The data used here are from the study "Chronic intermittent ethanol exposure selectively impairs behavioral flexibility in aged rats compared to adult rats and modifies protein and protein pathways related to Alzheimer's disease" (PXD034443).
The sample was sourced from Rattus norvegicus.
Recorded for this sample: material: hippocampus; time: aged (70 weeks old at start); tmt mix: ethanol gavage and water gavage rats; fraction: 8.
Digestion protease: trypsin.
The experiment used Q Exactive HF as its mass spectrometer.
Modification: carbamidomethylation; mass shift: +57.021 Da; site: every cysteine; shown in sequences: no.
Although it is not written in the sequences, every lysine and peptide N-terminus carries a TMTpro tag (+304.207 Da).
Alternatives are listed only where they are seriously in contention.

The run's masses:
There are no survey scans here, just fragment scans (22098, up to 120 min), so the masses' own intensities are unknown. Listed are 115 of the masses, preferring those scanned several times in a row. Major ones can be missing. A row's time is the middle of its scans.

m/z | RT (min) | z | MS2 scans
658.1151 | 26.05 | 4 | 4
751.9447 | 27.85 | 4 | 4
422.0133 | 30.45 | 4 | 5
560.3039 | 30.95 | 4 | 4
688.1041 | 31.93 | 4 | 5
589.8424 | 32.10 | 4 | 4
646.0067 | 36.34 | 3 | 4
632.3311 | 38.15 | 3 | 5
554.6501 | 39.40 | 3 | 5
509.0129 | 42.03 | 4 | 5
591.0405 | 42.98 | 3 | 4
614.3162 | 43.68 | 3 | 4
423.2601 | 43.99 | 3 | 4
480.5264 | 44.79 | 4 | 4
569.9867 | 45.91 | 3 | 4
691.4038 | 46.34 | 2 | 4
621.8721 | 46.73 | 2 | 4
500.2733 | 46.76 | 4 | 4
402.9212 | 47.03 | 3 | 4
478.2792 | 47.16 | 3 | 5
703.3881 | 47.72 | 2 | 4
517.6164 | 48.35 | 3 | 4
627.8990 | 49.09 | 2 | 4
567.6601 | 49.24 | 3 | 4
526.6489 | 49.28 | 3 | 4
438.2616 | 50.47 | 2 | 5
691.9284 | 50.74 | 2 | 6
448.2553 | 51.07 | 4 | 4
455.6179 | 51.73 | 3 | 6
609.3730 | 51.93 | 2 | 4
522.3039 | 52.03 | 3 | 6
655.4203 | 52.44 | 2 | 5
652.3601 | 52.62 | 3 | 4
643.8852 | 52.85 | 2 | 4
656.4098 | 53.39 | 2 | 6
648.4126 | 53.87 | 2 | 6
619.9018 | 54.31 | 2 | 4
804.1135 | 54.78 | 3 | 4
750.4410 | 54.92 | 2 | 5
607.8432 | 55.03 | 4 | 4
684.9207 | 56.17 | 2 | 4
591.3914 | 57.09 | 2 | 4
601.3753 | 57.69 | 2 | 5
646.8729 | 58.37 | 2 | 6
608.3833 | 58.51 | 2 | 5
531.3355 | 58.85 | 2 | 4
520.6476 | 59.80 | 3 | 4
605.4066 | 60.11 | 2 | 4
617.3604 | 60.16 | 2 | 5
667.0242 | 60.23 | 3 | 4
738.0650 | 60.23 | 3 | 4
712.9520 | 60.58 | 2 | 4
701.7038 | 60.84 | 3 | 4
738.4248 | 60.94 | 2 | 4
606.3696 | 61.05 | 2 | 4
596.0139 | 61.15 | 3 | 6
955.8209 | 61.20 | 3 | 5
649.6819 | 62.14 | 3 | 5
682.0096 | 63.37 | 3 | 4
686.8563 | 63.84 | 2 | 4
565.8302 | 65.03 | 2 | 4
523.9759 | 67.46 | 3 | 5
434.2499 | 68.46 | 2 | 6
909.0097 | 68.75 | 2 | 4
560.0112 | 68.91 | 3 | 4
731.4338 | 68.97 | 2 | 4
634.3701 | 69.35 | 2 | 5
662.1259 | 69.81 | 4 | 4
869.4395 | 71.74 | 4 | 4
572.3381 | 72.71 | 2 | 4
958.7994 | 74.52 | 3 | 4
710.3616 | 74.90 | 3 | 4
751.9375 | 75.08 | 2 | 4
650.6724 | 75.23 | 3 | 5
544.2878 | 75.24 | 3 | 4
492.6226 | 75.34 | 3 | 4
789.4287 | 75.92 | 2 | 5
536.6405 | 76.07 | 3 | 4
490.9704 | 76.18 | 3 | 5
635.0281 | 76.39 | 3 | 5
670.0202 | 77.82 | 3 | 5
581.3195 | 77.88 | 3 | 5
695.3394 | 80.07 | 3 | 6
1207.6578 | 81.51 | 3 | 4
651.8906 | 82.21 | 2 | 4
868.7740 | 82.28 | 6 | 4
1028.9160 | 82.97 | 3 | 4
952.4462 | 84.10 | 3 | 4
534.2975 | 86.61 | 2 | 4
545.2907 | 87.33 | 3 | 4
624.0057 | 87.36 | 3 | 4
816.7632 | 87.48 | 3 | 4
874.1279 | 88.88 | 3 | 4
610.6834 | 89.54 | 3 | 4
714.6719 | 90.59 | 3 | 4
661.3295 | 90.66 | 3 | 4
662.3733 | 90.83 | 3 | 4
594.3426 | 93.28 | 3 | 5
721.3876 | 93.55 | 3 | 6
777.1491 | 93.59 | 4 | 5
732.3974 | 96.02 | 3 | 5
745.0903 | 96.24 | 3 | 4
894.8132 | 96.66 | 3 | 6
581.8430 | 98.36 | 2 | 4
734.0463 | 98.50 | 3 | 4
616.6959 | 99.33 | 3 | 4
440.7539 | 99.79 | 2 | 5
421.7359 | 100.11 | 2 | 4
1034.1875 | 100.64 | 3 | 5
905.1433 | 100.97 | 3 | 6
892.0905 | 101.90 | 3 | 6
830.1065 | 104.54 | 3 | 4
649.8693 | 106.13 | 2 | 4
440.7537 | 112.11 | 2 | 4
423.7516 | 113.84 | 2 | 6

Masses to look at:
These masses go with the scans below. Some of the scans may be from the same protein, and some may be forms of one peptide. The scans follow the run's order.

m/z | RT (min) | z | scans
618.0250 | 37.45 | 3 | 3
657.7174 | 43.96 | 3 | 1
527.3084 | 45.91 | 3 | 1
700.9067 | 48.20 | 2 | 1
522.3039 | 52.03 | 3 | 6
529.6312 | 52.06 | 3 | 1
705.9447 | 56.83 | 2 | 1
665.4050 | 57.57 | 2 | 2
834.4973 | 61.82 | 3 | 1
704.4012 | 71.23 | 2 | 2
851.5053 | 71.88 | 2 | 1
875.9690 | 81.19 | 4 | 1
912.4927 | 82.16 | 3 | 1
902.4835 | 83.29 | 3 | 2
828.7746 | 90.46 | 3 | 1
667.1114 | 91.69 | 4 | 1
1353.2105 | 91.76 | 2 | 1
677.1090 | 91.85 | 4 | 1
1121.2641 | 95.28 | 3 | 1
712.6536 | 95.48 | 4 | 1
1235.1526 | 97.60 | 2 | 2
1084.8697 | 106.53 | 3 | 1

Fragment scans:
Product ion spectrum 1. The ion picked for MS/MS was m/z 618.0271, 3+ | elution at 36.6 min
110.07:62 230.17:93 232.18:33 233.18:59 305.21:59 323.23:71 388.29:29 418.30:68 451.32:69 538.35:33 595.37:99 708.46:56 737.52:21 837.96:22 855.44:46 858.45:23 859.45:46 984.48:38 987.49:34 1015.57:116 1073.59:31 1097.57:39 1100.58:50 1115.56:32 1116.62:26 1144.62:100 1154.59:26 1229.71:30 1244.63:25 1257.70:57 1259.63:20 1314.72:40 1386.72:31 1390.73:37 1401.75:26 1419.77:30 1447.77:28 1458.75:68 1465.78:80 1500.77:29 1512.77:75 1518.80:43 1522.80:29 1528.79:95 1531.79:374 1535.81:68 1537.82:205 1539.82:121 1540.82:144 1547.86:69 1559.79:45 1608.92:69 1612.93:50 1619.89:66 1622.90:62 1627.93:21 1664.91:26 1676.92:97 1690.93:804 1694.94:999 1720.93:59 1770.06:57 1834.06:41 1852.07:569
Fragment ions: none
Proposed sequence: unknown

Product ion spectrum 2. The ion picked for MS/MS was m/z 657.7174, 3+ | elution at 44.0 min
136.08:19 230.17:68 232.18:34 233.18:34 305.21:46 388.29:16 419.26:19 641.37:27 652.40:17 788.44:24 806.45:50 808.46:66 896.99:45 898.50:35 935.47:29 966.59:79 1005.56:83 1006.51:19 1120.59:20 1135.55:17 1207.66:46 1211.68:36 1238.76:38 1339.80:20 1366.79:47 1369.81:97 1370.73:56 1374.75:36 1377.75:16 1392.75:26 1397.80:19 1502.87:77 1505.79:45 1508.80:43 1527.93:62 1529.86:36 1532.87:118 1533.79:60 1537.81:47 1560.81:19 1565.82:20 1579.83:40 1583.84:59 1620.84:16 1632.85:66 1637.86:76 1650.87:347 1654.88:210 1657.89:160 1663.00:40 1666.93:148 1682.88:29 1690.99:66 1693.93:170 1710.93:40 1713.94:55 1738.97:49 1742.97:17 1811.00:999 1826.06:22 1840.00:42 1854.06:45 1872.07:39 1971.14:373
Fragment ions: 1005.56: y5; 1120.59: y6 +D; 419.26: b1 +N; 966.59: b3 +KD; 1527.93: b5 +KE; 1690.99: b6 +Y; 1854.06: b7 +Y; 1663.00: a6; 1826.06: a7; 1971.14: parent; 136.08: immonium Y; 305.21: whole tag
Proposed sequence: NKDKEYYV, probability 90%
From: Neurexin-1 (Nrxn1, Q63372) (or a close relative)

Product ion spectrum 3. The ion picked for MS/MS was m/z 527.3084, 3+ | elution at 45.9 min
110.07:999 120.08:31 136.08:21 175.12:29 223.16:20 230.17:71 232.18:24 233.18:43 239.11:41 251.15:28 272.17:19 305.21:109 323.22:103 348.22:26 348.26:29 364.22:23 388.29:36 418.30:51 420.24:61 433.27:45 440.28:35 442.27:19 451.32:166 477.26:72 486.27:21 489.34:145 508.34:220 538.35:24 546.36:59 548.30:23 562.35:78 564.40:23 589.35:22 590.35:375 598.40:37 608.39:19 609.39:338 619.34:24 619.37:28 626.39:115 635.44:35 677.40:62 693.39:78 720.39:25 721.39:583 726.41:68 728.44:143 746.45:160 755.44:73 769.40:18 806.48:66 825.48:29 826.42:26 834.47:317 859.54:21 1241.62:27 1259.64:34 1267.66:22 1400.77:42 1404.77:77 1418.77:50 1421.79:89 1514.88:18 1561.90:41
Fragment ions: 451.32: y1 +K; 508.34: y2 +G; 609.39: y3 +T; 746.45: y4 +H; 859.54: y5 +L; 420.24: b1 +N[Deamidated]; 477.26: b2 +G; 590.35: b3 +L; 721.39: b4 +M; 834.47: b5 +L; 486.27: b6^2 +H; 728.44: y4-18; 562.35: a3; 693.39: a4; 806.48: a5; 223.16: internal-LH-28; 239.11: internal-HT; 251.15: internal-LH; 110.07: immonium H; 305.21: whole tag
Proposed sequence: N[Deamidated]GLMLHTGK, probability 99%
From: Neurexin-1 (Nrxn1, Q63372) (or a close relative)

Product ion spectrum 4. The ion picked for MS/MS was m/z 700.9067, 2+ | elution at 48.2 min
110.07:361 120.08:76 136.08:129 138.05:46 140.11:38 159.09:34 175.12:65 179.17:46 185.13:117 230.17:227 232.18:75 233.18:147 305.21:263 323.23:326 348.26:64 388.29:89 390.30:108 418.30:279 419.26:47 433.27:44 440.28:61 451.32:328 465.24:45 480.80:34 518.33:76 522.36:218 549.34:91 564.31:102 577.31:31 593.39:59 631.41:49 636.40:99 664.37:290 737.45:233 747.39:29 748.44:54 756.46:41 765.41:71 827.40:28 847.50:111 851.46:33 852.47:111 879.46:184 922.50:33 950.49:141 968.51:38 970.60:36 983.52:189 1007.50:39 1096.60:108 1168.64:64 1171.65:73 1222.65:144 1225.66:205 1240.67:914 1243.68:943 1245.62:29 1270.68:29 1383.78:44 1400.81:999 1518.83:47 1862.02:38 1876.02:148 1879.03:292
Fragment ions: 451.32: y1 +K; 522.36: y2 +A; 636.40: y3 +N; 737.45: y4 +T; 852.47: y5 +D; 983.52: y6 +M; 418.30: b1 +L; 549.34: b2 +M; 664.37: b3 +D; 765.41: b4 +T; 879.46: b5 +N; 950.49: b6 +A; 390.30: a1; 851.46: a5; 922.50: a6; 1400.81: parent; 305.21: whole tag
Proposed sequence: LMDTNAK, probability 99%
From: Serine/threonine-protein kinase mTOR (Mtor, P42346)

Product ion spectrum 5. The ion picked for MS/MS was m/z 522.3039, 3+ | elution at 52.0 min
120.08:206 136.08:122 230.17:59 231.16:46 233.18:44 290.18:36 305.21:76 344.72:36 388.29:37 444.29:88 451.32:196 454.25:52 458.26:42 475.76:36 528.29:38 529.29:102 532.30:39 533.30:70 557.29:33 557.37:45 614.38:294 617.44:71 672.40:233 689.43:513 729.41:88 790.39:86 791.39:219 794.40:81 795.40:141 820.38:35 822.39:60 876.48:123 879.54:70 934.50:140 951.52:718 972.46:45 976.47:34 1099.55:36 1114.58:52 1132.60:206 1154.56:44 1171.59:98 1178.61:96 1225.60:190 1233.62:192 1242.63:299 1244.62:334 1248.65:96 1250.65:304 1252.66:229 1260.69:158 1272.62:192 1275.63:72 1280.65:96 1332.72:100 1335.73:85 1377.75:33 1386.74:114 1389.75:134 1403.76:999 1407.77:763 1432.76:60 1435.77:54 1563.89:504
Fragment ions: 451.32: y1 +K; 614.38: y2 +Y; 729.41: y3 +D; 876.48: y4 +F; 231.16: b1^2 +R; 689.43: b3 +LD; 951.52: b5 +FD; 1114.58: b6 +Y; 557.37: b2-17; 672.40: b3-17; 934.50: b5-17; 120.08: immonium F; 136.08: immonium Y; 305.21: whole tag
Proposed sequence: RLDFDYK, probability 99%
From: Endophilin-A1 (Sh3gl2, O35179) (or a close relative)

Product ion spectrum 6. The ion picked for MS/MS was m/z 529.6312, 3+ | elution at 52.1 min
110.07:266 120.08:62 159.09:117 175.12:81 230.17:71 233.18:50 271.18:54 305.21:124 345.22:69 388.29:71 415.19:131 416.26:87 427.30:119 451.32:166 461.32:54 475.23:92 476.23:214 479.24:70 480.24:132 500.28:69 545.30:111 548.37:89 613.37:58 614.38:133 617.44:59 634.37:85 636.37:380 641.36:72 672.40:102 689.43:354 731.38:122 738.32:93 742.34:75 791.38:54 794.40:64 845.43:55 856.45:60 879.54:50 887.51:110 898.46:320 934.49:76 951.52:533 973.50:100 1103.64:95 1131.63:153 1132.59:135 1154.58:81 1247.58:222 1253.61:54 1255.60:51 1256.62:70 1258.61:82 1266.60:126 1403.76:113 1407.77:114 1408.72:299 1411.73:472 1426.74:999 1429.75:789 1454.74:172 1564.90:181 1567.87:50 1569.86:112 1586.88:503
Fragment ions: 451.32: y1 +K; 614.38: y2 +Y; 898.46: y4 +FD[Cation:Na]; 461.32: b1 +R; 689.43: b3 +LD; 345.22: b3^2; 973.50: b5 +FD[Cation:Na]; 672.40: b3-17; 1586.88: parent; 120.08: immonium F; 305.21: whole tag
Proposed sequence: RLDFDYK with a sodium ion in place of a proton (+21.982 Da) (unlocalised), probability 40%
From: Endophilin-A1 (Sh3gl2, O35179) (or a close relative), if the peptide is right

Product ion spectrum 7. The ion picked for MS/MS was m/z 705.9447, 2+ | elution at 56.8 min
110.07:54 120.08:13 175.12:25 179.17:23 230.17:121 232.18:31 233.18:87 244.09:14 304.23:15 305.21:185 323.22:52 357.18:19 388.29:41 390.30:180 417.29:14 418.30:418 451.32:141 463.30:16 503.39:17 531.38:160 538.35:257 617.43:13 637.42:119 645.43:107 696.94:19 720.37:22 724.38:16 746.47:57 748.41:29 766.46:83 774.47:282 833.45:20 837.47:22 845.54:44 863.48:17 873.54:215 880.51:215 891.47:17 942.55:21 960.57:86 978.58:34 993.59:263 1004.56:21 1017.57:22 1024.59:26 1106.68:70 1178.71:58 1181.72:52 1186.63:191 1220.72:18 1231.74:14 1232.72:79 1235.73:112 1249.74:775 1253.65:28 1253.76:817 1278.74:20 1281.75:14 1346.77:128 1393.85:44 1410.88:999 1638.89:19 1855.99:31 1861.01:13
Fragment ions: 451.32: y1 +K; 538.35: y2 +S; 637.42: y3 +V; 766.46: y4 +E; 880.51: y5 +N; 993.59: y6 +I; 418.30: b1 +L; 531.38: b2 +I; 645.43: b3 +N; 774.47: b4 +E; 873.54: b5 +V; 960.57: b6 +S; 863.48: y5-17; 942.55: b6-18; 390.30: a1; 503.39: a2; 617.43: a3; 746.47: a4; 845.54: a5; 696.94: parent-18^2; 1410.88: parent; 357.18: internal-INE; 305.21: whole tag
Proposed sequence: LINEVSK, probability 90% / IINEVSK, probability 10%
From: Sterol-4-alpha-carboxylate 3-dehydrogenase, decarboxylating (Nsdhl, Q5PPL3) (or a close relative)

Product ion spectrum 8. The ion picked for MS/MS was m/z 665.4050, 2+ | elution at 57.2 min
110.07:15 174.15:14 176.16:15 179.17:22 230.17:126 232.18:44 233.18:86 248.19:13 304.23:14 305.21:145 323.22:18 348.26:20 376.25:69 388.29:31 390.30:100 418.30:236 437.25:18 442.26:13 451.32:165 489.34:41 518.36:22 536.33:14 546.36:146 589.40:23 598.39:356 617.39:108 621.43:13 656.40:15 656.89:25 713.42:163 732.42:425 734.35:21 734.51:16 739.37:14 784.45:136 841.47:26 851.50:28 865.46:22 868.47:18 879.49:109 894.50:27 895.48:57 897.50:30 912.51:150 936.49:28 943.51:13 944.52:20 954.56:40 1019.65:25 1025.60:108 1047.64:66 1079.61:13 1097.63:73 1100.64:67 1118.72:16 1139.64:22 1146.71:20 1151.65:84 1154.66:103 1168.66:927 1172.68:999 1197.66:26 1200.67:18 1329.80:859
Fragment ions: 451.32: y1 +K; 598.39: y2 +F; 784.45: y4 +GE; 841.47: y5 +G; 954.56: y6 +I; 376.25: b1 +A; 489.34: b2 +I; 546.36: b3 +G; 732.42: b5 +GE; 879.49: b6 +F; 348.26: a1; 518.36: a3; 851.50: a6; 656.40: parent-18^2; 656.89: parent-17^2; 1329.80: parent; 305.21: whole tag
Proposed sequence: AIGGEFK, probability 90%
From: Serine/threonine-protein kinase mTOR (Mtor, P42346) (or a close relative)

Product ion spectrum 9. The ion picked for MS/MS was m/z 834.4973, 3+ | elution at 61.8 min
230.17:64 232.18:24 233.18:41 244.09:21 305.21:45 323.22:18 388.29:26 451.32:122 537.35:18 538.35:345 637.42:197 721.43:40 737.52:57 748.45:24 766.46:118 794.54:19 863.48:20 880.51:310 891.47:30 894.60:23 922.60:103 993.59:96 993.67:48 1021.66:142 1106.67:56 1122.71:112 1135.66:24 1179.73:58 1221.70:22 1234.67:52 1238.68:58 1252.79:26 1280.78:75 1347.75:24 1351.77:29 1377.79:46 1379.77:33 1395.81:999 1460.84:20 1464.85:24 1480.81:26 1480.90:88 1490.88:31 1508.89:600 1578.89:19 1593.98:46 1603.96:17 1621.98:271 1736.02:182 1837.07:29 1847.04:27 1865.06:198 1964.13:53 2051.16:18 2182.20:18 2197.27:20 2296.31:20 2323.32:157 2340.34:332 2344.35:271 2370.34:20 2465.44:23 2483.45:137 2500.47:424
Against scan 7, this peptide measures about 1090.60 Da heavier. The peaks in common include that scan's y1, y2, y3, y4, y5 and y6. Moved by the same mass: scan 7's b1 to 1508.89 (b9 here), b2 to 1621.98 (b10 here), b3 to 1736.02 (b11 here), b4 to 1865.06 (b12 here), b5 to 1964.13 (b13 here).
Fragment ions: 451.32: y1 +K; 538.35: y2 +S; 637.42: y3 +V; 766.46: y4 +E; 880.51: y5 +N; 993.59: y6 +I; 1106.67: y7 +L; 1221.70: y8 +D; 1379.77: y10 +GT; 1480.81: y11 +T; 737.52: b1 +K; 794.54: b2 +G; 922.60: b3 +Q; 1021.66: b4 +V; 1122.71: b5 +T; 1179.73: b6 +G; 1280.78: b7 +T; 1395.81: b8 +D; 1508.89: b9 +L; 1621.98: b10 +I; 1736.02: b11 +N; 1865.06: b12 +E; 1964.13: b13 +V; 2051.16: b14 +S; 748.45: y4-18; 863.48: y5-17; 1377.79: b8-18; 1490.88: b9-18; 1603.96: b10-18; 1847.04: b12-18; 894.60: a3; 993.67: a4; 1252.79: a7; 1480.90: a9; 1593.98: a10; 1837.07: a12; 244.09: internal-NE; 305.21: whole tag
Proposed sequence: KGQVTGTDLINEVSK, probability 99%
From: Sterol-4-alpha-carboxylate 3-dehydrogenase, decarboxylating (Nsdhl, Q5PPL3)

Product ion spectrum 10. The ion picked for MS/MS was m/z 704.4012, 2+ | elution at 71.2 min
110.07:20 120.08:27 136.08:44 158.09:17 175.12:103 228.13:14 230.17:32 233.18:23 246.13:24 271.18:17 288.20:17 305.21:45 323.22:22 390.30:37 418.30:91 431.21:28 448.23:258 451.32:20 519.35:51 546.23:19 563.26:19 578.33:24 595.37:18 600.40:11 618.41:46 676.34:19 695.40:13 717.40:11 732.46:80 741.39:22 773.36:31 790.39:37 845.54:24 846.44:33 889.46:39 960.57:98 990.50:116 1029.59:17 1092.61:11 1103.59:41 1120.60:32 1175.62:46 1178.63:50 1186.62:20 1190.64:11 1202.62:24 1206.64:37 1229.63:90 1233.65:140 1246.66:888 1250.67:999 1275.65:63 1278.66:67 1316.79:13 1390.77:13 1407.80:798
Fragment ions: 175.12: y1 +R; 288.20: y2 +I; 448.23: y3 +C; 563.26: y4 +D; 676.34: y5 +L; 790.39: y6 +N; 889.46: y7 +V; 990.50: y8 +T; 418.30: b1 +L; 519.35: b2 +T; 618.41: b3 +V; 732.46: b4 +N; 845.54: b5 +L; 960.57: b6 +D; 1120.60: b7 +C; 158.09: y1-17; 271.18: y2-17; 431.21: y3-17; 546.23: y4-17; 773.36: y6-17; 600.40: b3-18; 390.30: a1; 1092.61: a7; 695.40: parent-18^2; 1407.80: parent; 305.21: whole tag
Proposed sequence: LTVNLDCIR, probability 65% / LTVNLDCLR, probability 35%
From: Neurexin-1 (Nrxn1, Q63372) (or a close relative)

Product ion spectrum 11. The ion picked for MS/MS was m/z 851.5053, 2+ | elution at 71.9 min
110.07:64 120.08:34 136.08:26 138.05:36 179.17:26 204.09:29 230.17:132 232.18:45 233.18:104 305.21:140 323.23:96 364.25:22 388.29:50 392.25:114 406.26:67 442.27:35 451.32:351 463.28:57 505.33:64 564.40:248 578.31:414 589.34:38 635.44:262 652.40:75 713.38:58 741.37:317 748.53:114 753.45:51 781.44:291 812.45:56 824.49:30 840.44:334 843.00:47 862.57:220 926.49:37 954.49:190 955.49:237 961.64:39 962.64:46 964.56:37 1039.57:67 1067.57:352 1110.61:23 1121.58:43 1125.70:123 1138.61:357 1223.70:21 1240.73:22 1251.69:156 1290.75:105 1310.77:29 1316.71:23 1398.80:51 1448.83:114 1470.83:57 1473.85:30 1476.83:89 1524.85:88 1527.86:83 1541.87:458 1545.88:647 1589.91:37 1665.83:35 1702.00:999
Fragment ions: 451.32: y1 +K; 564.40: y2 +L; 635.44: y3 +A; 748.53: y4 +L; 862.57: y5 +N; 961.64: y6 +V; 1310.77: y9 +ADY; 392.25: b1 +S; 463.28: b2 +A; 578.31: b3 +D; 741.37: b4 +Y; 840.44: b5 +V; 954.49: b6 +N; 1067.57: b7 +L; 1138.61: b8 +A; 1251.69: b9 +L; 1121.58: b8-17; 364.25: a1; 713.38: a4; 812.45: a5; 926.49: a6; 1039.57: a7; 1110.61: a8; 1223.70: a9; 843.00: parent-17^2; 1702.00: parent; 136.08: immonium Y; 305.21: whole tag; 962.64: y6 isotope
Proposed sequence: SADYVNLALK, probability 99%
From: Neurexin-1 (Nrxn1, Q63372) (or a close relative)

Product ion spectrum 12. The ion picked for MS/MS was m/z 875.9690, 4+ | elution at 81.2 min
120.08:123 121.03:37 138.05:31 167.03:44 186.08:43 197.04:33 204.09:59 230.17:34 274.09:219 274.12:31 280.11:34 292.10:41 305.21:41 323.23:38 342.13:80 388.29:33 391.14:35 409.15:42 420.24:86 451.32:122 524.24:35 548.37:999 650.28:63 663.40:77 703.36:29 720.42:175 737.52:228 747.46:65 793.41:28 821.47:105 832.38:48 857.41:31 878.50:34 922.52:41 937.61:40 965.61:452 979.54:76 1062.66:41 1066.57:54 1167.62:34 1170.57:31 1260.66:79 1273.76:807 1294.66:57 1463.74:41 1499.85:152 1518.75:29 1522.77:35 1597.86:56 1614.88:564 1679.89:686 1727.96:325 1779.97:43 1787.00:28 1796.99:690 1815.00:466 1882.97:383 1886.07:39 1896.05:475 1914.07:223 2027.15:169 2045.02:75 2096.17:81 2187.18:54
Fragment ions: 451.32: y1 +K; 548.37: y2 +P; 663.40: y3 +D; 720.42: y4 +G; 821.47: y5 +T; 922.52: y6 +T; 979.54: y7 +G; 1066.57: y8 +S; 1167.62: y9 +T; 737.52: b1 +K; 965.61: b3 +PM; 1062.66: b4 +P; 1273.76: b6 +PN; 1499.85: b8 +PE; 1614.88: b9 +D; 1727.96: b10 +L; 1815.00: b11 +S; 1914.07: b12 +V; 2027.15: b13 +I; 2187.18: b14 +C; 1597.86: b9-17; 1796.99: b11-18; 1896.05: b12-18; 937.61: a3; 1787.00: a11; 1886.07: a12; 274.12: internal-IC; 342.13: internal-PED; 391.14: internal-CFT-18; 409.15: internal-CFT; 650.28: internal-PPNPED; 120.08: immonium F; 305.21: whole tag
Proposed sequence: KPMPPNPEDLSVICFTSGTTGDPK, probability 99%
From: Long-chain-fatty-acid--CoA ligase 5 (Acsl5, O88813)

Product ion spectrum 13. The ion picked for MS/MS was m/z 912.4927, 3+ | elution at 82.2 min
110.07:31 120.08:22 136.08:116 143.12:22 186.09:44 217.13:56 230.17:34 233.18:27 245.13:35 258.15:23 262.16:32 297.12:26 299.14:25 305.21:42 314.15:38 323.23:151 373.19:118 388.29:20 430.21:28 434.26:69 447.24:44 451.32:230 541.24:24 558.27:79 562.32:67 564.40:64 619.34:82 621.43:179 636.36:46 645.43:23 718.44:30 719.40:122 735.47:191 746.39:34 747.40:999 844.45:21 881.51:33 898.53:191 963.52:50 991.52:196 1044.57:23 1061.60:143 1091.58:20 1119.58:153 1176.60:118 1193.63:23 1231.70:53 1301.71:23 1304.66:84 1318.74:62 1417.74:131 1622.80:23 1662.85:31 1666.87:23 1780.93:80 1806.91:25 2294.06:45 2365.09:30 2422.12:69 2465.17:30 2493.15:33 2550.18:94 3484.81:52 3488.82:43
Fragment ions: 451.32: y1 +K; 564.40: y2 +L; 621.43: y3 +G; 735.47: y4 +N; 898.53: y5 +Y; 1061.60: y6 +Y; 1231.70: y8 +GL; 1318.74: y9 +S; 434.26: b1 +E; 562.32: b2 +Q; 619.34: b3 +G; 747.40: b4 +Q; 844.45: b5 +P; 991.52: b6 +F; 1119.58: b7 +Q; 1176.60: b8 +G; 1304.66: b9 +Q; 1417.74: b10 +L; 718.44: y4-17; 881.51: y5-17; 1044.57: y6-17; 1301.71: y9-17; 719.40: a4; 963.52: a6; 1091.58: a7; 186.09: internal-QG; 217.13: internal-PF-28; 245.13: internal-PF; 258.15: internal-LSG; 314.15: internal-QGQ; 373.19: internal-QPF; 430.21: internal-GQPF; 558.27: internal-PFQGQ; 120.08: immonium F; 136.08: immonium Y; 305.21: whole tag
Proposed sequence: EQGQPFQGQLSGLYYNGLK, probability 99%
From: Neurexin-1 (Nrxn1, Q63372)

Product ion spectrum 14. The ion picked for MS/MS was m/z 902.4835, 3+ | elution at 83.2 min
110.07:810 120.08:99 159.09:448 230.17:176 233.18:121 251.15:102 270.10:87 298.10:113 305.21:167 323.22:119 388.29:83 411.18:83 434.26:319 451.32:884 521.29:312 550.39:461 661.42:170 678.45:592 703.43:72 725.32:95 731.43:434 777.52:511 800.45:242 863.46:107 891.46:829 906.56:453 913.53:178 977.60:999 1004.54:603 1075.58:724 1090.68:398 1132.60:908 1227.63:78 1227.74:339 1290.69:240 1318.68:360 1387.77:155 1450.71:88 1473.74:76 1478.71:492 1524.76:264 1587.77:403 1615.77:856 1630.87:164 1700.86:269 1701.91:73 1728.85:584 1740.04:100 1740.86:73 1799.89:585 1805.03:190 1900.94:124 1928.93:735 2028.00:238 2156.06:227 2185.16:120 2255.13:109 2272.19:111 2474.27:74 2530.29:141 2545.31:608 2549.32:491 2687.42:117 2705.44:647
Fragment ions: 451.32: y1 +K; 550.39: y2 +V; 678.45: y3 +Q; 777.52: y4 +V; 906.56: y5 +E; 977.60: y6 +A; 1090.68: y7 +L; 1227.74: y8 +H; 1387.77: y9 +C; 1630.87: y11 +GW; 1701.91: y12 +A; 2185.16: y16; 2272.19: y17 +S; 434.26: b1 +E; 521.29: b2 +S; 731.43: b4 +PL; 891.46: b5 +C; 1004.54: b6 +I; 1075.58: b7 +A; 1132.60: b8 +G; 1318.68: b9 +W; 1478.71: b10 +C; 1615.77: b11 +H; 1728.85: b12 +L; 1799.89: b13 +A; 1928.93: b14 +E; 2028.00: b15 +V; 2156.06: b16 +Q; 2255.13: b17 +V; 661.42: y3-17; 703.43: a4; 863.46: a5; 1290.69: a9; 1450.71: a10; 1587.77: a11; 1700.86: a12; 1900.94: a14; 2705.44: parent; 251.15: internal-HL; 270.10: internal-CH-28; 298.10: internal-CH; 411.18: internal-CHL; 110.07: immonium H; 159.09: immonium W; 305.21: whole tag
Proposed sequence: ESPLCIAGWCHLAEVQVK, probability 99%
From: SKI3 subunit of superkiller complex (Skic3, D3ZL50)

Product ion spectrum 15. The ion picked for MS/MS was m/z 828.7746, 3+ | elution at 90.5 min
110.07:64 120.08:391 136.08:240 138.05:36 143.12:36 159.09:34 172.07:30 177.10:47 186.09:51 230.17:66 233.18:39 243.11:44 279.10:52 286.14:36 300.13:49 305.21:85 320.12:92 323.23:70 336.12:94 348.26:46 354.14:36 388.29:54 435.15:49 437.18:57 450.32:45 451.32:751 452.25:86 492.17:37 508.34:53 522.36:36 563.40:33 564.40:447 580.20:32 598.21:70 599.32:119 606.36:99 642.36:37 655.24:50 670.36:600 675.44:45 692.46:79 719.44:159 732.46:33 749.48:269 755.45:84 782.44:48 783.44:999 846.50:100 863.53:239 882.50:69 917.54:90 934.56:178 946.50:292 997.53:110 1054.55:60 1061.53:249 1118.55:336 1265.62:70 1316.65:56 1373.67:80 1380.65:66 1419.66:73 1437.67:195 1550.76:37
Fragment ions: 451.32: y1 +K; 564.40: y2 +I; 692.46: y3 +Q; 749.48: y4 +G; 863.53: y5 +N; 934.56: y6 +A; 452.25: b1 +M[Oxidation]; 599.32: b2 +F; 670.36: b3 +A; 783.44: b4 +I; 946.50: b5 +Y; 1061.53: b6 +D; 1118.55: b7 +G; 1265.62: b8 +F; 1380.65: b9 +D; 1437.67: b10 +G; 1550.76: b11 +L; 675.44: y3-17; 732.46: y4-17; 846.50: y5-17; 917.54: y6-17; 606.36: b3-64; 719.44: b4-64; 882.50: b5-64; 997.53: b6-64; 1054.55: b7-64; 1316.65: b9-64; 1373.67: b10-64; 1419.66: b10-18; 642.36: a3; 755.45: a4; 172.07: internal-NG; 186.09: internal-AN; 243.11: internal-ANG; 279.10: internal-YD; 286.14: internal-DGL; 300.13: internal-NGQ; 320.12: internal-DGF; 336.12: internal-YDG; 435.15: internal-DGFD; 120.08: immonium F; 136.08: immonium Y; 305.21: whole tag
Proposed sequence: M[Oxidation]FAIYDGFDGLANGQIK, probability 99%
From: ATP-dependent 6-phosphofructokinase, platelet type (Pfkp, P47860)

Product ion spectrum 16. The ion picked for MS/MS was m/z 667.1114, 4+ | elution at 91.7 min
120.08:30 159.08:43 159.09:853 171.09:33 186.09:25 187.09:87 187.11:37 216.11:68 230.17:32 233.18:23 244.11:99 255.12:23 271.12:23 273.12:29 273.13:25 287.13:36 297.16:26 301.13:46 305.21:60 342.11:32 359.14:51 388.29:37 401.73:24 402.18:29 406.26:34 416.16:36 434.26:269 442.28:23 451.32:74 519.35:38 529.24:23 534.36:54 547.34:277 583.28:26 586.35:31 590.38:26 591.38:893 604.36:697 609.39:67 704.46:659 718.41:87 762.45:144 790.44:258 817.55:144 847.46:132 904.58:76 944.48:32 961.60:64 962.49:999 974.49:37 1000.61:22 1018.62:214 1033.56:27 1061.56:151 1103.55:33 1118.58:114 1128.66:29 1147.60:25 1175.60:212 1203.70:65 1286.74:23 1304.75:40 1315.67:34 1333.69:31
Fragment ions: 451.32: y1 +K; 534.36: y2 +T[Dehydrated]; 591.38: y3 +G; 704.46: y4 +L; 817.55: y5 +I; 904.58: y6 +S; 961.60: y7 +G; 1018.62: y8 +G; 1203.70: y10 +GQ; 1304.75: y11 +T; 434.26: b1 +E; 547.34: b2 +I; 604.36: b3 +G; 790.44: b4 +W; 847.46: b5 +G; 962.49: b6 +D; 1061.56: b7 +V; 1118.58: b8 +G; 1175.60: b9 +G; 1000.61: y8-18; 1128.66: y9-18; 1286.74: y11-18; 586.35: b3-18; 944.48: b6-18; 406.26: a1; 519.35: a2; 762.45: a4; 1033.56: a7; 1147.60: a9; 159.08: internal-TG; 186.09: internal-GQ; 216.11: internal-GW-28; 244.11: internal-GW; 287.13: internal-TGQ; 301.13: internal-GWG; 359.14: internal-WGD; 402.18: internal-GGWT; 416.16: internal-GWGD; 159.09: immonium W; 305.21: whole tag
Proposed sequence: EIGWGDVGGWTGQGGSILGT[Dehydrated]K, probability 90%
From: ATP-dependent 6-phosphofructokinase, platelet type (Pfkp, P47860)

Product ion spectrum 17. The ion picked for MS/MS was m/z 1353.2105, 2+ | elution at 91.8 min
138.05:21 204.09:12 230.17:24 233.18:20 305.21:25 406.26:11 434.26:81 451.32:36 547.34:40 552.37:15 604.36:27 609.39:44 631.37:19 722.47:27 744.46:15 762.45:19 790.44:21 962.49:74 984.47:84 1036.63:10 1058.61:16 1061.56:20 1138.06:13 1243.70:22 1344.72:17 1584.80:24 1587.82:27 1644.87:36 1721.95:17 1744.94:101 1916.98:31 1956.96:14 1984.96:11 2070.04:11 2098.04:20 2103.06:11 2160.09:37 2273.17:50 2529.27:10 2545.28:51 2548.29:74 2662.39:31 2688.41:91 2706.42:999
Fragment ions: none
Proposed sequence: unknown

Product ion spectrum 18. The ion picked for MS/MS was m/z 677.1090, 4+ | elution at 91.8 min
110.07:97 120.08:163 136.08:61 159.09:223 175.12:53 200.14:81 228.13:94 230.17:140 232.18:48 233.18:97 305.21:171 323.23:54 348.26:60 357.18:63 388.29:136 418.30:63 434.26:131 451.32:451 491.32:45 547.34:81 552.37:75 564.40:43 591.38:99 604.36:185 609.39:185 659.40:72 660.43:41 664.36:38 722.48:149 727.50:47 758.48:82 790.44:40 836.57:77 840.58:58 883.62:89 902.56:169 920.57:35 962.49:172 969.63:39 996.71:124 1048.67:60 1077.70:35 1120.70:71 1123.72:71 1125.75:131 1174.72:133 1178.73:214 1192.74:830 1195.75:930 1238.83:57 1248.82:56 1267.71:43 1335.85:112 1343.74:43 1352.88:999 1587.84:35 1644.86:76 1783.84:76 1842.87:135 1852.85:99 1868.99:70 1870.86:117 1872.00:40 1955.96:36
Fragment ions: none
Proposed sequence: unidentified

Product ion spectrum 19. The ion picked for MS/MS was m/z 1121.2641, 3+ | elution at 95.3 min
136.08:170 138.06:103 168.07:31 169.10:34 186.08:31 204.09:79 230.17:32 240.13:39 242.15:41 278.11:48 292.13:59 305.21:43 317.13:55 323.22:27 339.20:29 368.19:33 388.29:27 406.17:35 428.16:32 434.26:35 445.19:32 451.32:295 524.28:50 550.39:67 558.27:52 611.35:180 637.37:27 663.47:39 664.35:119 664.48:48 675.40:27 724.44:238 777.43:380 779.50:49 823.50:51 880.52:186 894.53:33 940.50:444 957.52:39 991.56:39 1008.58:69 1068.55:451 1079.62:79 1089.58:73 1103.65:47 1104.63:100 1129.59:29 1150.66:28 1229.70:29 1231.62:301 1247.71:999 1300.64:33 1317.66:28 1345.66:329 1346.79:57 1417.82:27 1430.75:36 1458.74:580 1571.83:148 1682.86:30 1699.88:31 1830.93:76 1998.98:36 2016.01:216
Fragment ions: 451.32: y1 +K; 611.35: y2 +C; 724.44: y3 +L; 823.50: y4 +V; 880.52: y5 +G; 1008.58: y6 +Q; 1079.62: y7 +A; 1150.66: y8 +A; 1247.71: y9 +P; 1346.79: y10 +V; 1417.82: y11 +A; 434.26: b1 +E; 664.35: b3 +TE; 777.43: b4 +L; 940.50: b5 +Y; 1068.55: b6 +Q; 1231.62: b7 +Y; 1345.66: b8 +N; 1458.74: b9 +I; 1571.83: b10 +L; 1699.88: b11 +Q; 1830.93: b12 +M; 2016.01: b14 +NA; 991.56: y6-17; 1682.86: b11-17; 1998.98: b14-17; 1317.66: a8; 1430.75: a9; 169.10: internal-PA; 240.13: internal-PAA; 242.15: internal-LQ; 278.11: internal-YN; 292.13: internal-YQ; 317.13: internal-MNA; 339.20: internal-AVPA; 368.19: internal-PAAQ; 406.17: internal-QYN; 445.19: internal-QMNA; 524.28: internal-PAAQGV; 136.08: immonium Y; 305.21: whole tag
Proposed sequence: ETELYQYNILQMNAVPAAQGVLCK, probability 99%
From: SKI3 subunit of superkiller complex (Skic3, D3ZL50)

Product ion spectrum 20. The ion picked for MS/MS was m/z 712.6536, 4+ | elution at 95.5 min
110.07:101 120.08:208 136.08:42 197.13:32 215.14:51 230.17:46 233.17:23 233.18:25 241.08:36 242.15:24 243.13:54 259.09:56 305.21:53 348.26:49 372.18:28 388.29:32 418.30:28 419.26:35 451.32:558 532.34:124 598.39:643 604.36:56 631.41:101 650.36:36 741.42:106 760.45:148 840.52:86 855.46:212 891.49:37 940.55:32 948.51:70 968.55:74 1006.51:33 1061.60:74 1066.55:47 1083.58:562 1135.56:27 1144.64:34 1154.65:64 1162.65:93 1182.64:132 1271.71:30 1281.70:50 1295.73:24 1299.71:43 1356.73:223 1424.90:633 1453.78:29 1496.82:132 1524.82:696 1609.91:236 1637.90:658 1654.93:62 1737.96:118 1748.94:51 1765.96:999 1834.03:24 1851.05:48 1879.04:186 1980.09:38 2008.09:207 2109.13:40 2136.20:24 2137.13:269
Fragment ions: 451.32: y1 +K; 598.39: y2 +F; 840.52: y4 +EL; 419.26: b1 +N; 532.34: b2 +L; 631.41: b3 +V; 760.45: b4 +E; 891.49: b5 +M; 948.51: b6 +G; 1061.60: b7 +I; 1162.65: b8 +T; 1299.71: b9 +H; 650.36: b9^2; 1356.73: b10 +G; 1453.78: b11 +P; 1524.82: b12 +A; 1637.90: b13 +I; 1765.96: b14 +Q; 1879.04: b15 +I; 2008.09: b16 +E; 2137.13: b17 +E; 1144.64: b8-18; 1281.70: b9-18; 1748.94: b14-17; 1271.71: a9; 1496.82: a12; 1609.91: a13; 1737.96: a14; 1851.05: a15; 1980.09: a16; 2109.13: a17; 197.13: internal-IT-18; 215.14: internal-IT; 241.08: internal-EE-18; 242.15: internal-IQ; 243.13: internal-IE; 259.09: internal-EE; 372.18: internal-IEE; 110.07: immonium H; 120.08: immonium F; 305.21: whole tag
Proposed sequence: NLVEMGITHGPAIQIEELFK, probability 99%
From: Sterile alpha motif domain containing 9 (Samd9, A0A0G2JVW6)

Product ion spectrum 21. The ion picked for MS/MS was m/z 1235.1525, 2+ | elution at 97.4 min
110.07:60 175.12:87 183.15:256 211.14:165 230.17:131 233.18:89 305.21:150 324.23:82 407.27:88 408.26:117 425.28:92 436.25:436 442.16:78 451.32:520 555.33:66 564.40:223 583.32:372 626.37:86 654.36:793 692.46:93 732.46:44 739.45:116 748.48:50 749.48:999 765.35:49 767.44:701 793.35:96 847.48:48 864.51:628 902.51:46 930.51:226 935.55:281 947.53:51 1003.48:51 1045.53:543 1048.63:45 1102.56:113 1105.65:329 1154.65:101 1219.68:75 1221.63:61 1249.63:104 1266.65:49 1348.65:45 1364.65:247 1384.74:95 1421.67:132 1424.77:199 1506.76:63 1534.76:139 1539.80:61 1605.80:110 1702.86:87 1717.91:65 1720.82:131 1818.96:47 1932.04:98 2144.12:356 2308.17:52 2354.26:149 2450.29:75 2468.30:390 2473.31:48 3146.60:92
Relative to scan 15, this peptide measures about 15.01 Da lighter. The peaks in common include scan 15's y1, y2, y3 and y4.
Fragment ions: 451.32: y1 +K; 564.40: y2 +I; 692.46: y3 +Q; 749.48: y4 +G; 864.51: y5 +N[Deamidated]; 935.55: y6 +A; 1048.63: y7 +L; 1105.65: y8 +G; 1424.77: y11 +GFD; 1539.80: y12 +D; 1702.86: y13 +Y; 436.25: b1 +M; 583.32: b2 +F; 654.36: b3 +A; 767.44: b4 +I; 930.51: b5 +Y; 1045.53: b6 +D; 1102.56: b7 +G; 1249.63: b8 +F; 1364.65: b9 +D; 1421.67: b10 +G; 1534.76: b11 +L; 1605.80: b12 +A; 1720.82: b13 +N[Deamidated]; 732.46: y4-17; 847.48: y5-17; 408.26: a1; 555.33: a2; 626.37: a3; 739.45: a4; 902.51: a5; 1221.63: a8; 1506.76: a11; 305.21: whole tag
Proposed sequence: MFAIYDGFDGLAN[Deamidated]GQIK, probability 99%
From: ATP-dependent 6-phosphofructokinase, platelet type (Pfkp, P47860)

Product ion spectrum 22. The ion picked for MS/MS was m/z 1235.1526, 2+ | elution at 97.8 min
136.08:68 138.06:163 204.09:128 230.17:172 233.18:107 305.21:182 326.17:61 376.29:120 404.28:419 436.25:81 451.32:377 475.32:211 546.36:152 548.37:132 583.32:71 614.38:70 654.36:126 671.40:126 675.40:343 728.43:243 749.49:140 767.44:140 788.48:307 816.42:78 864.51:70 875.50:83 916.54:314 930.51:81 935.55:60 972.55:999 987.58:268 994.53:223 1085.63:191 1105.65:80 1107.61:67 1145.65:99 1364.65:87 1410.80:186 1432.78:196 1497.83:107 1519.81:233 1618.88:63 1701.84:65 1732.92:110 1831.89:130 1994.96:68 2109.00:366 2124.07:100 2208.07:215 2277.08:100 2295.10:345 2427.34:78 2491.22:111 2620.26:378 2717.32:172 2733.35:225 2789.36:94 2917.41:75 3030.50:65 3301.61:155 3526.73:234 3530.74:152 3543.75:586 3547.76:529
Same precursor as scan 21 and at about the same time. The peaks in common include that scan's b4, b5, b9, y1, y4, y5, y6 and y8.
Fragment ions: 451.32: y1 +K; 749.49: y4 +GQI; 864.51: y5 +N[Deamidated]; 935.55: y6 +A; 1105.65: y8 +GL; 436.25: b1 +M; 583.32: b2 +F; 654.36: b3 +A; 767.44: b4 +I; 930.51: b5 +Y; 1364.65: b9; 136.08: immonium Y; 305.21: whole tag
Proposed sequence: MFAIYDGFDGLAN[Deamidated]GQIK, probability 90%
From: ATP-dependent 6-phosphofructokinase, platelet type (Pfkp, P47860)

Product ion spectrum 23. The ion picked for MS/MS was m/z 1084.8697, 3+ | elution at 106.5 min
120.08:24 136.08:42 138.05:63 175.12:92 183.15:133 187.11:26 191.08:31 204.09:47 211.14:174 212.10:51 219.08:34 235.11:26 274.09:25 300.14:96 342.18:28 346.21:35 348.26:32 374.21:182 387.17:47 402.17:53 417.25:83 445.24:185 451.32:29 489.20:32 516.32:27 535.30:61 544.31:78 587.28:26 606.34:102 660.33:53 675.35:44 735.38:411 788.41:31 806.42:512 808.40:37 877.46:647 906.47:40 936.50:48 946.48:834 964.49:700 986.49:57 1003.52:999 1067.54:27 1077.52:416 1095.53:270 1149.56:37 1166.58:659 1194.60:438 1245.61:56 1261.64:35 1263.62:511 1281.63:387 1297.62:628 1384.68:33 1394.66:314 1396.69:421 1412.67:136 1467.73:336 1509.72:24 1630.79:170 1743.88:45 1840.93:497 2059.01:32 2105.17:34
Fragment ions: 175.12: y1 +R; 417.25: y3 +LE; 660.33: y5 +NE; 906.47: y7 +VF; 1003.52: y8 +P; 1166.58: y9 +Y; 1297.62: y10 +M; 1396.69: y11 +V; 1467.73: y12 +A; 1630.79: y13 +Y; 1743.88: y14 +L; 1840.93: y15 +P; 986.49: y16^2 +M; 2059.01: y17 +S; 535.30: b2 +TE; 606.34: b3 +A; 735.38: b4 +E; 806.42: b5 +A; 877.46: b6 +A; 964.49: b7 +S; 1095.53: b8 +M; 1194.60: b9 +V; 1281.63: b10 +S; 1412.67: b11 +M; 1509.72: b12 +P; 1149.56: y9-17; 788.41: b5-18; 946.48: b7-18; 1077.52: b8-18; 1263.62: b10-18; 1394.66: b11-18; 936.50: a7; 1067.54: a8; 1384.68: a11; 183.15: internal-PL-28; 187.11: internal-VS; 191.08: internal-SM-28; 211.14: internal-PL; 219.08: internal-SM; 235.11: internal-YA; 342.18: internal-MPL; 374.21: internal-PLY; 445.24: internal-PLYA; 544.31: internal-PLYAV; 587.28: internal-PVFNE; 675.35: internal-PLYAVM; 120.08: immonium F; 136.08: immonium Y
Proposed sequence: TEAEAASMVSMPLYAVMYPVFNELER, probability 99%
From: Programmed cell death protein 10 (Pdcd10, Q6NX65)

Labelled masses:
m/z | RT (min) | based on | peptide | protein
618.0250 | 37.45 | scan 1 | not assigned | -
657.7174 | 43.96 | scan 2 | NKDKEYYV | Nrxn1 (or a close relative)
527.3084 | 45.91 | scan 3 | N[Deamidated]GLMLHTGK | Nrxn1 (or a close relative)
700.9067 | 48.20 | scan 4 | LMDTNAK | Mtor
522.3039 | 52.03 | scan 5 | RLDFDYK | Sh3gl2 (or a close relative)
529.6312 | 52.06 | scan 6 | RLDFDYK with a sodium ion in place of a proton (+21.982 Da); the site is not settled (only a guess) | Sh3gl2 (or a close relative), if the peptide is right
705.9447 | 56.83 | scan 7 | LINEVSK | Nsdhl (or a close relative)
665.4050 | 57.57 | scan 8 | AIGGEFK | Mtor (or a close relative)
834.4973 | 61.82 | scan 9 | KGQVTGTDLINEVSK | Nsdhl
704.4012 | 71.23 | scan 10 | LTVNLDCIR (I or L uncertain) | Nrxn1 (or a close relative)
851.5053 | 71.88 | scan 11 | SADYVNLALK | Nrxn1 (or a close relative)
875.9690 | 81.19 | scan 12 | KPMPPNPEDLSVICFTSGTTGDPK | Acsl5
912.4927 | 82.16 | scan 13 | EQGQPFQGQLSGLYYNGLK | Nrxn1
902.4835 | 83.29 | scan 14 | ESPLCIAGWCHLAEVQVK | Skic3
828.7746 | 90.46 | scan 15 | M[Oxidation]FAIYDGFDGLANGQIK | Pfkp
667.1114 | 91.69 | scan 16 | EIGWGDVGGWTGQGGSILGT[Dehydrated]K | Pfkp
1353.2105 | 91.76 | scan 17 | not assigned | -
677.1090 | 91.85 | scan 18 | not assigned | -
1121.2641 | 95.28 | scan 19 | ETELYQYNILQMNAVPAAQGVLCK | Skic3
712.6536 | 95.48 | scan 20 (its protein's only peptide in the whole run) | NLVEMGITHGPAIQIEELFK | Samd9 (rests on one peptide)
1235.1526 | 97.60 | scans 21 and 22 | MFAIYDGFDGLAN[Deamidated]GQIK | Pfkp
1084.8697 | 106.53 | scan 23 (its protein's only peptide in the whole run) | TEAEAASMVSMPLYAVMYPVFNELER | Pdcd10 (rests on one peptide)

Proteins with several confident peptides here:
- Scans 2, 3, 10, 11 and 13: 5 peptides of Neurexin-1 (Nrxn1, Q63372). These scans cover residues 334-352, 801-809, 1311-1329 and 1523-1530 of its 1530 residues. 4 of the peptides could also come from a close relative.
- Scans 4 and 8: 2 peptides of Serine/threonine-protein kinase mTOR (Mtor, P42346). These scans cover residues 1062-1068 and 2431-2437 of its 2549 residues. 1 of the peptides could also come from a close relative.
- Scans 7 and 9: 2 peptides of Sterol-4-alpha-carboxylate 3-dehydrogenase, decarboxylating (Nsdhl, Q5PPL3). These scans cover residues 11-25 of its 362 residues. 1 of the peptides could also come from a close relative.
- Scans 14 and 19: 2 peptides of SKI3 subunit of superkiller complex (Skic3, D3ZL50). These scans cover residues 301-318 and 948-971 of its 1563 residues.
- Scans 15, 16, 21 and 22: 2 peptides of ATP-dependent 6-phosphofructokinase, platelet type (Pfkp, P47860). These scans cover residues 443-480 of its 788 residues.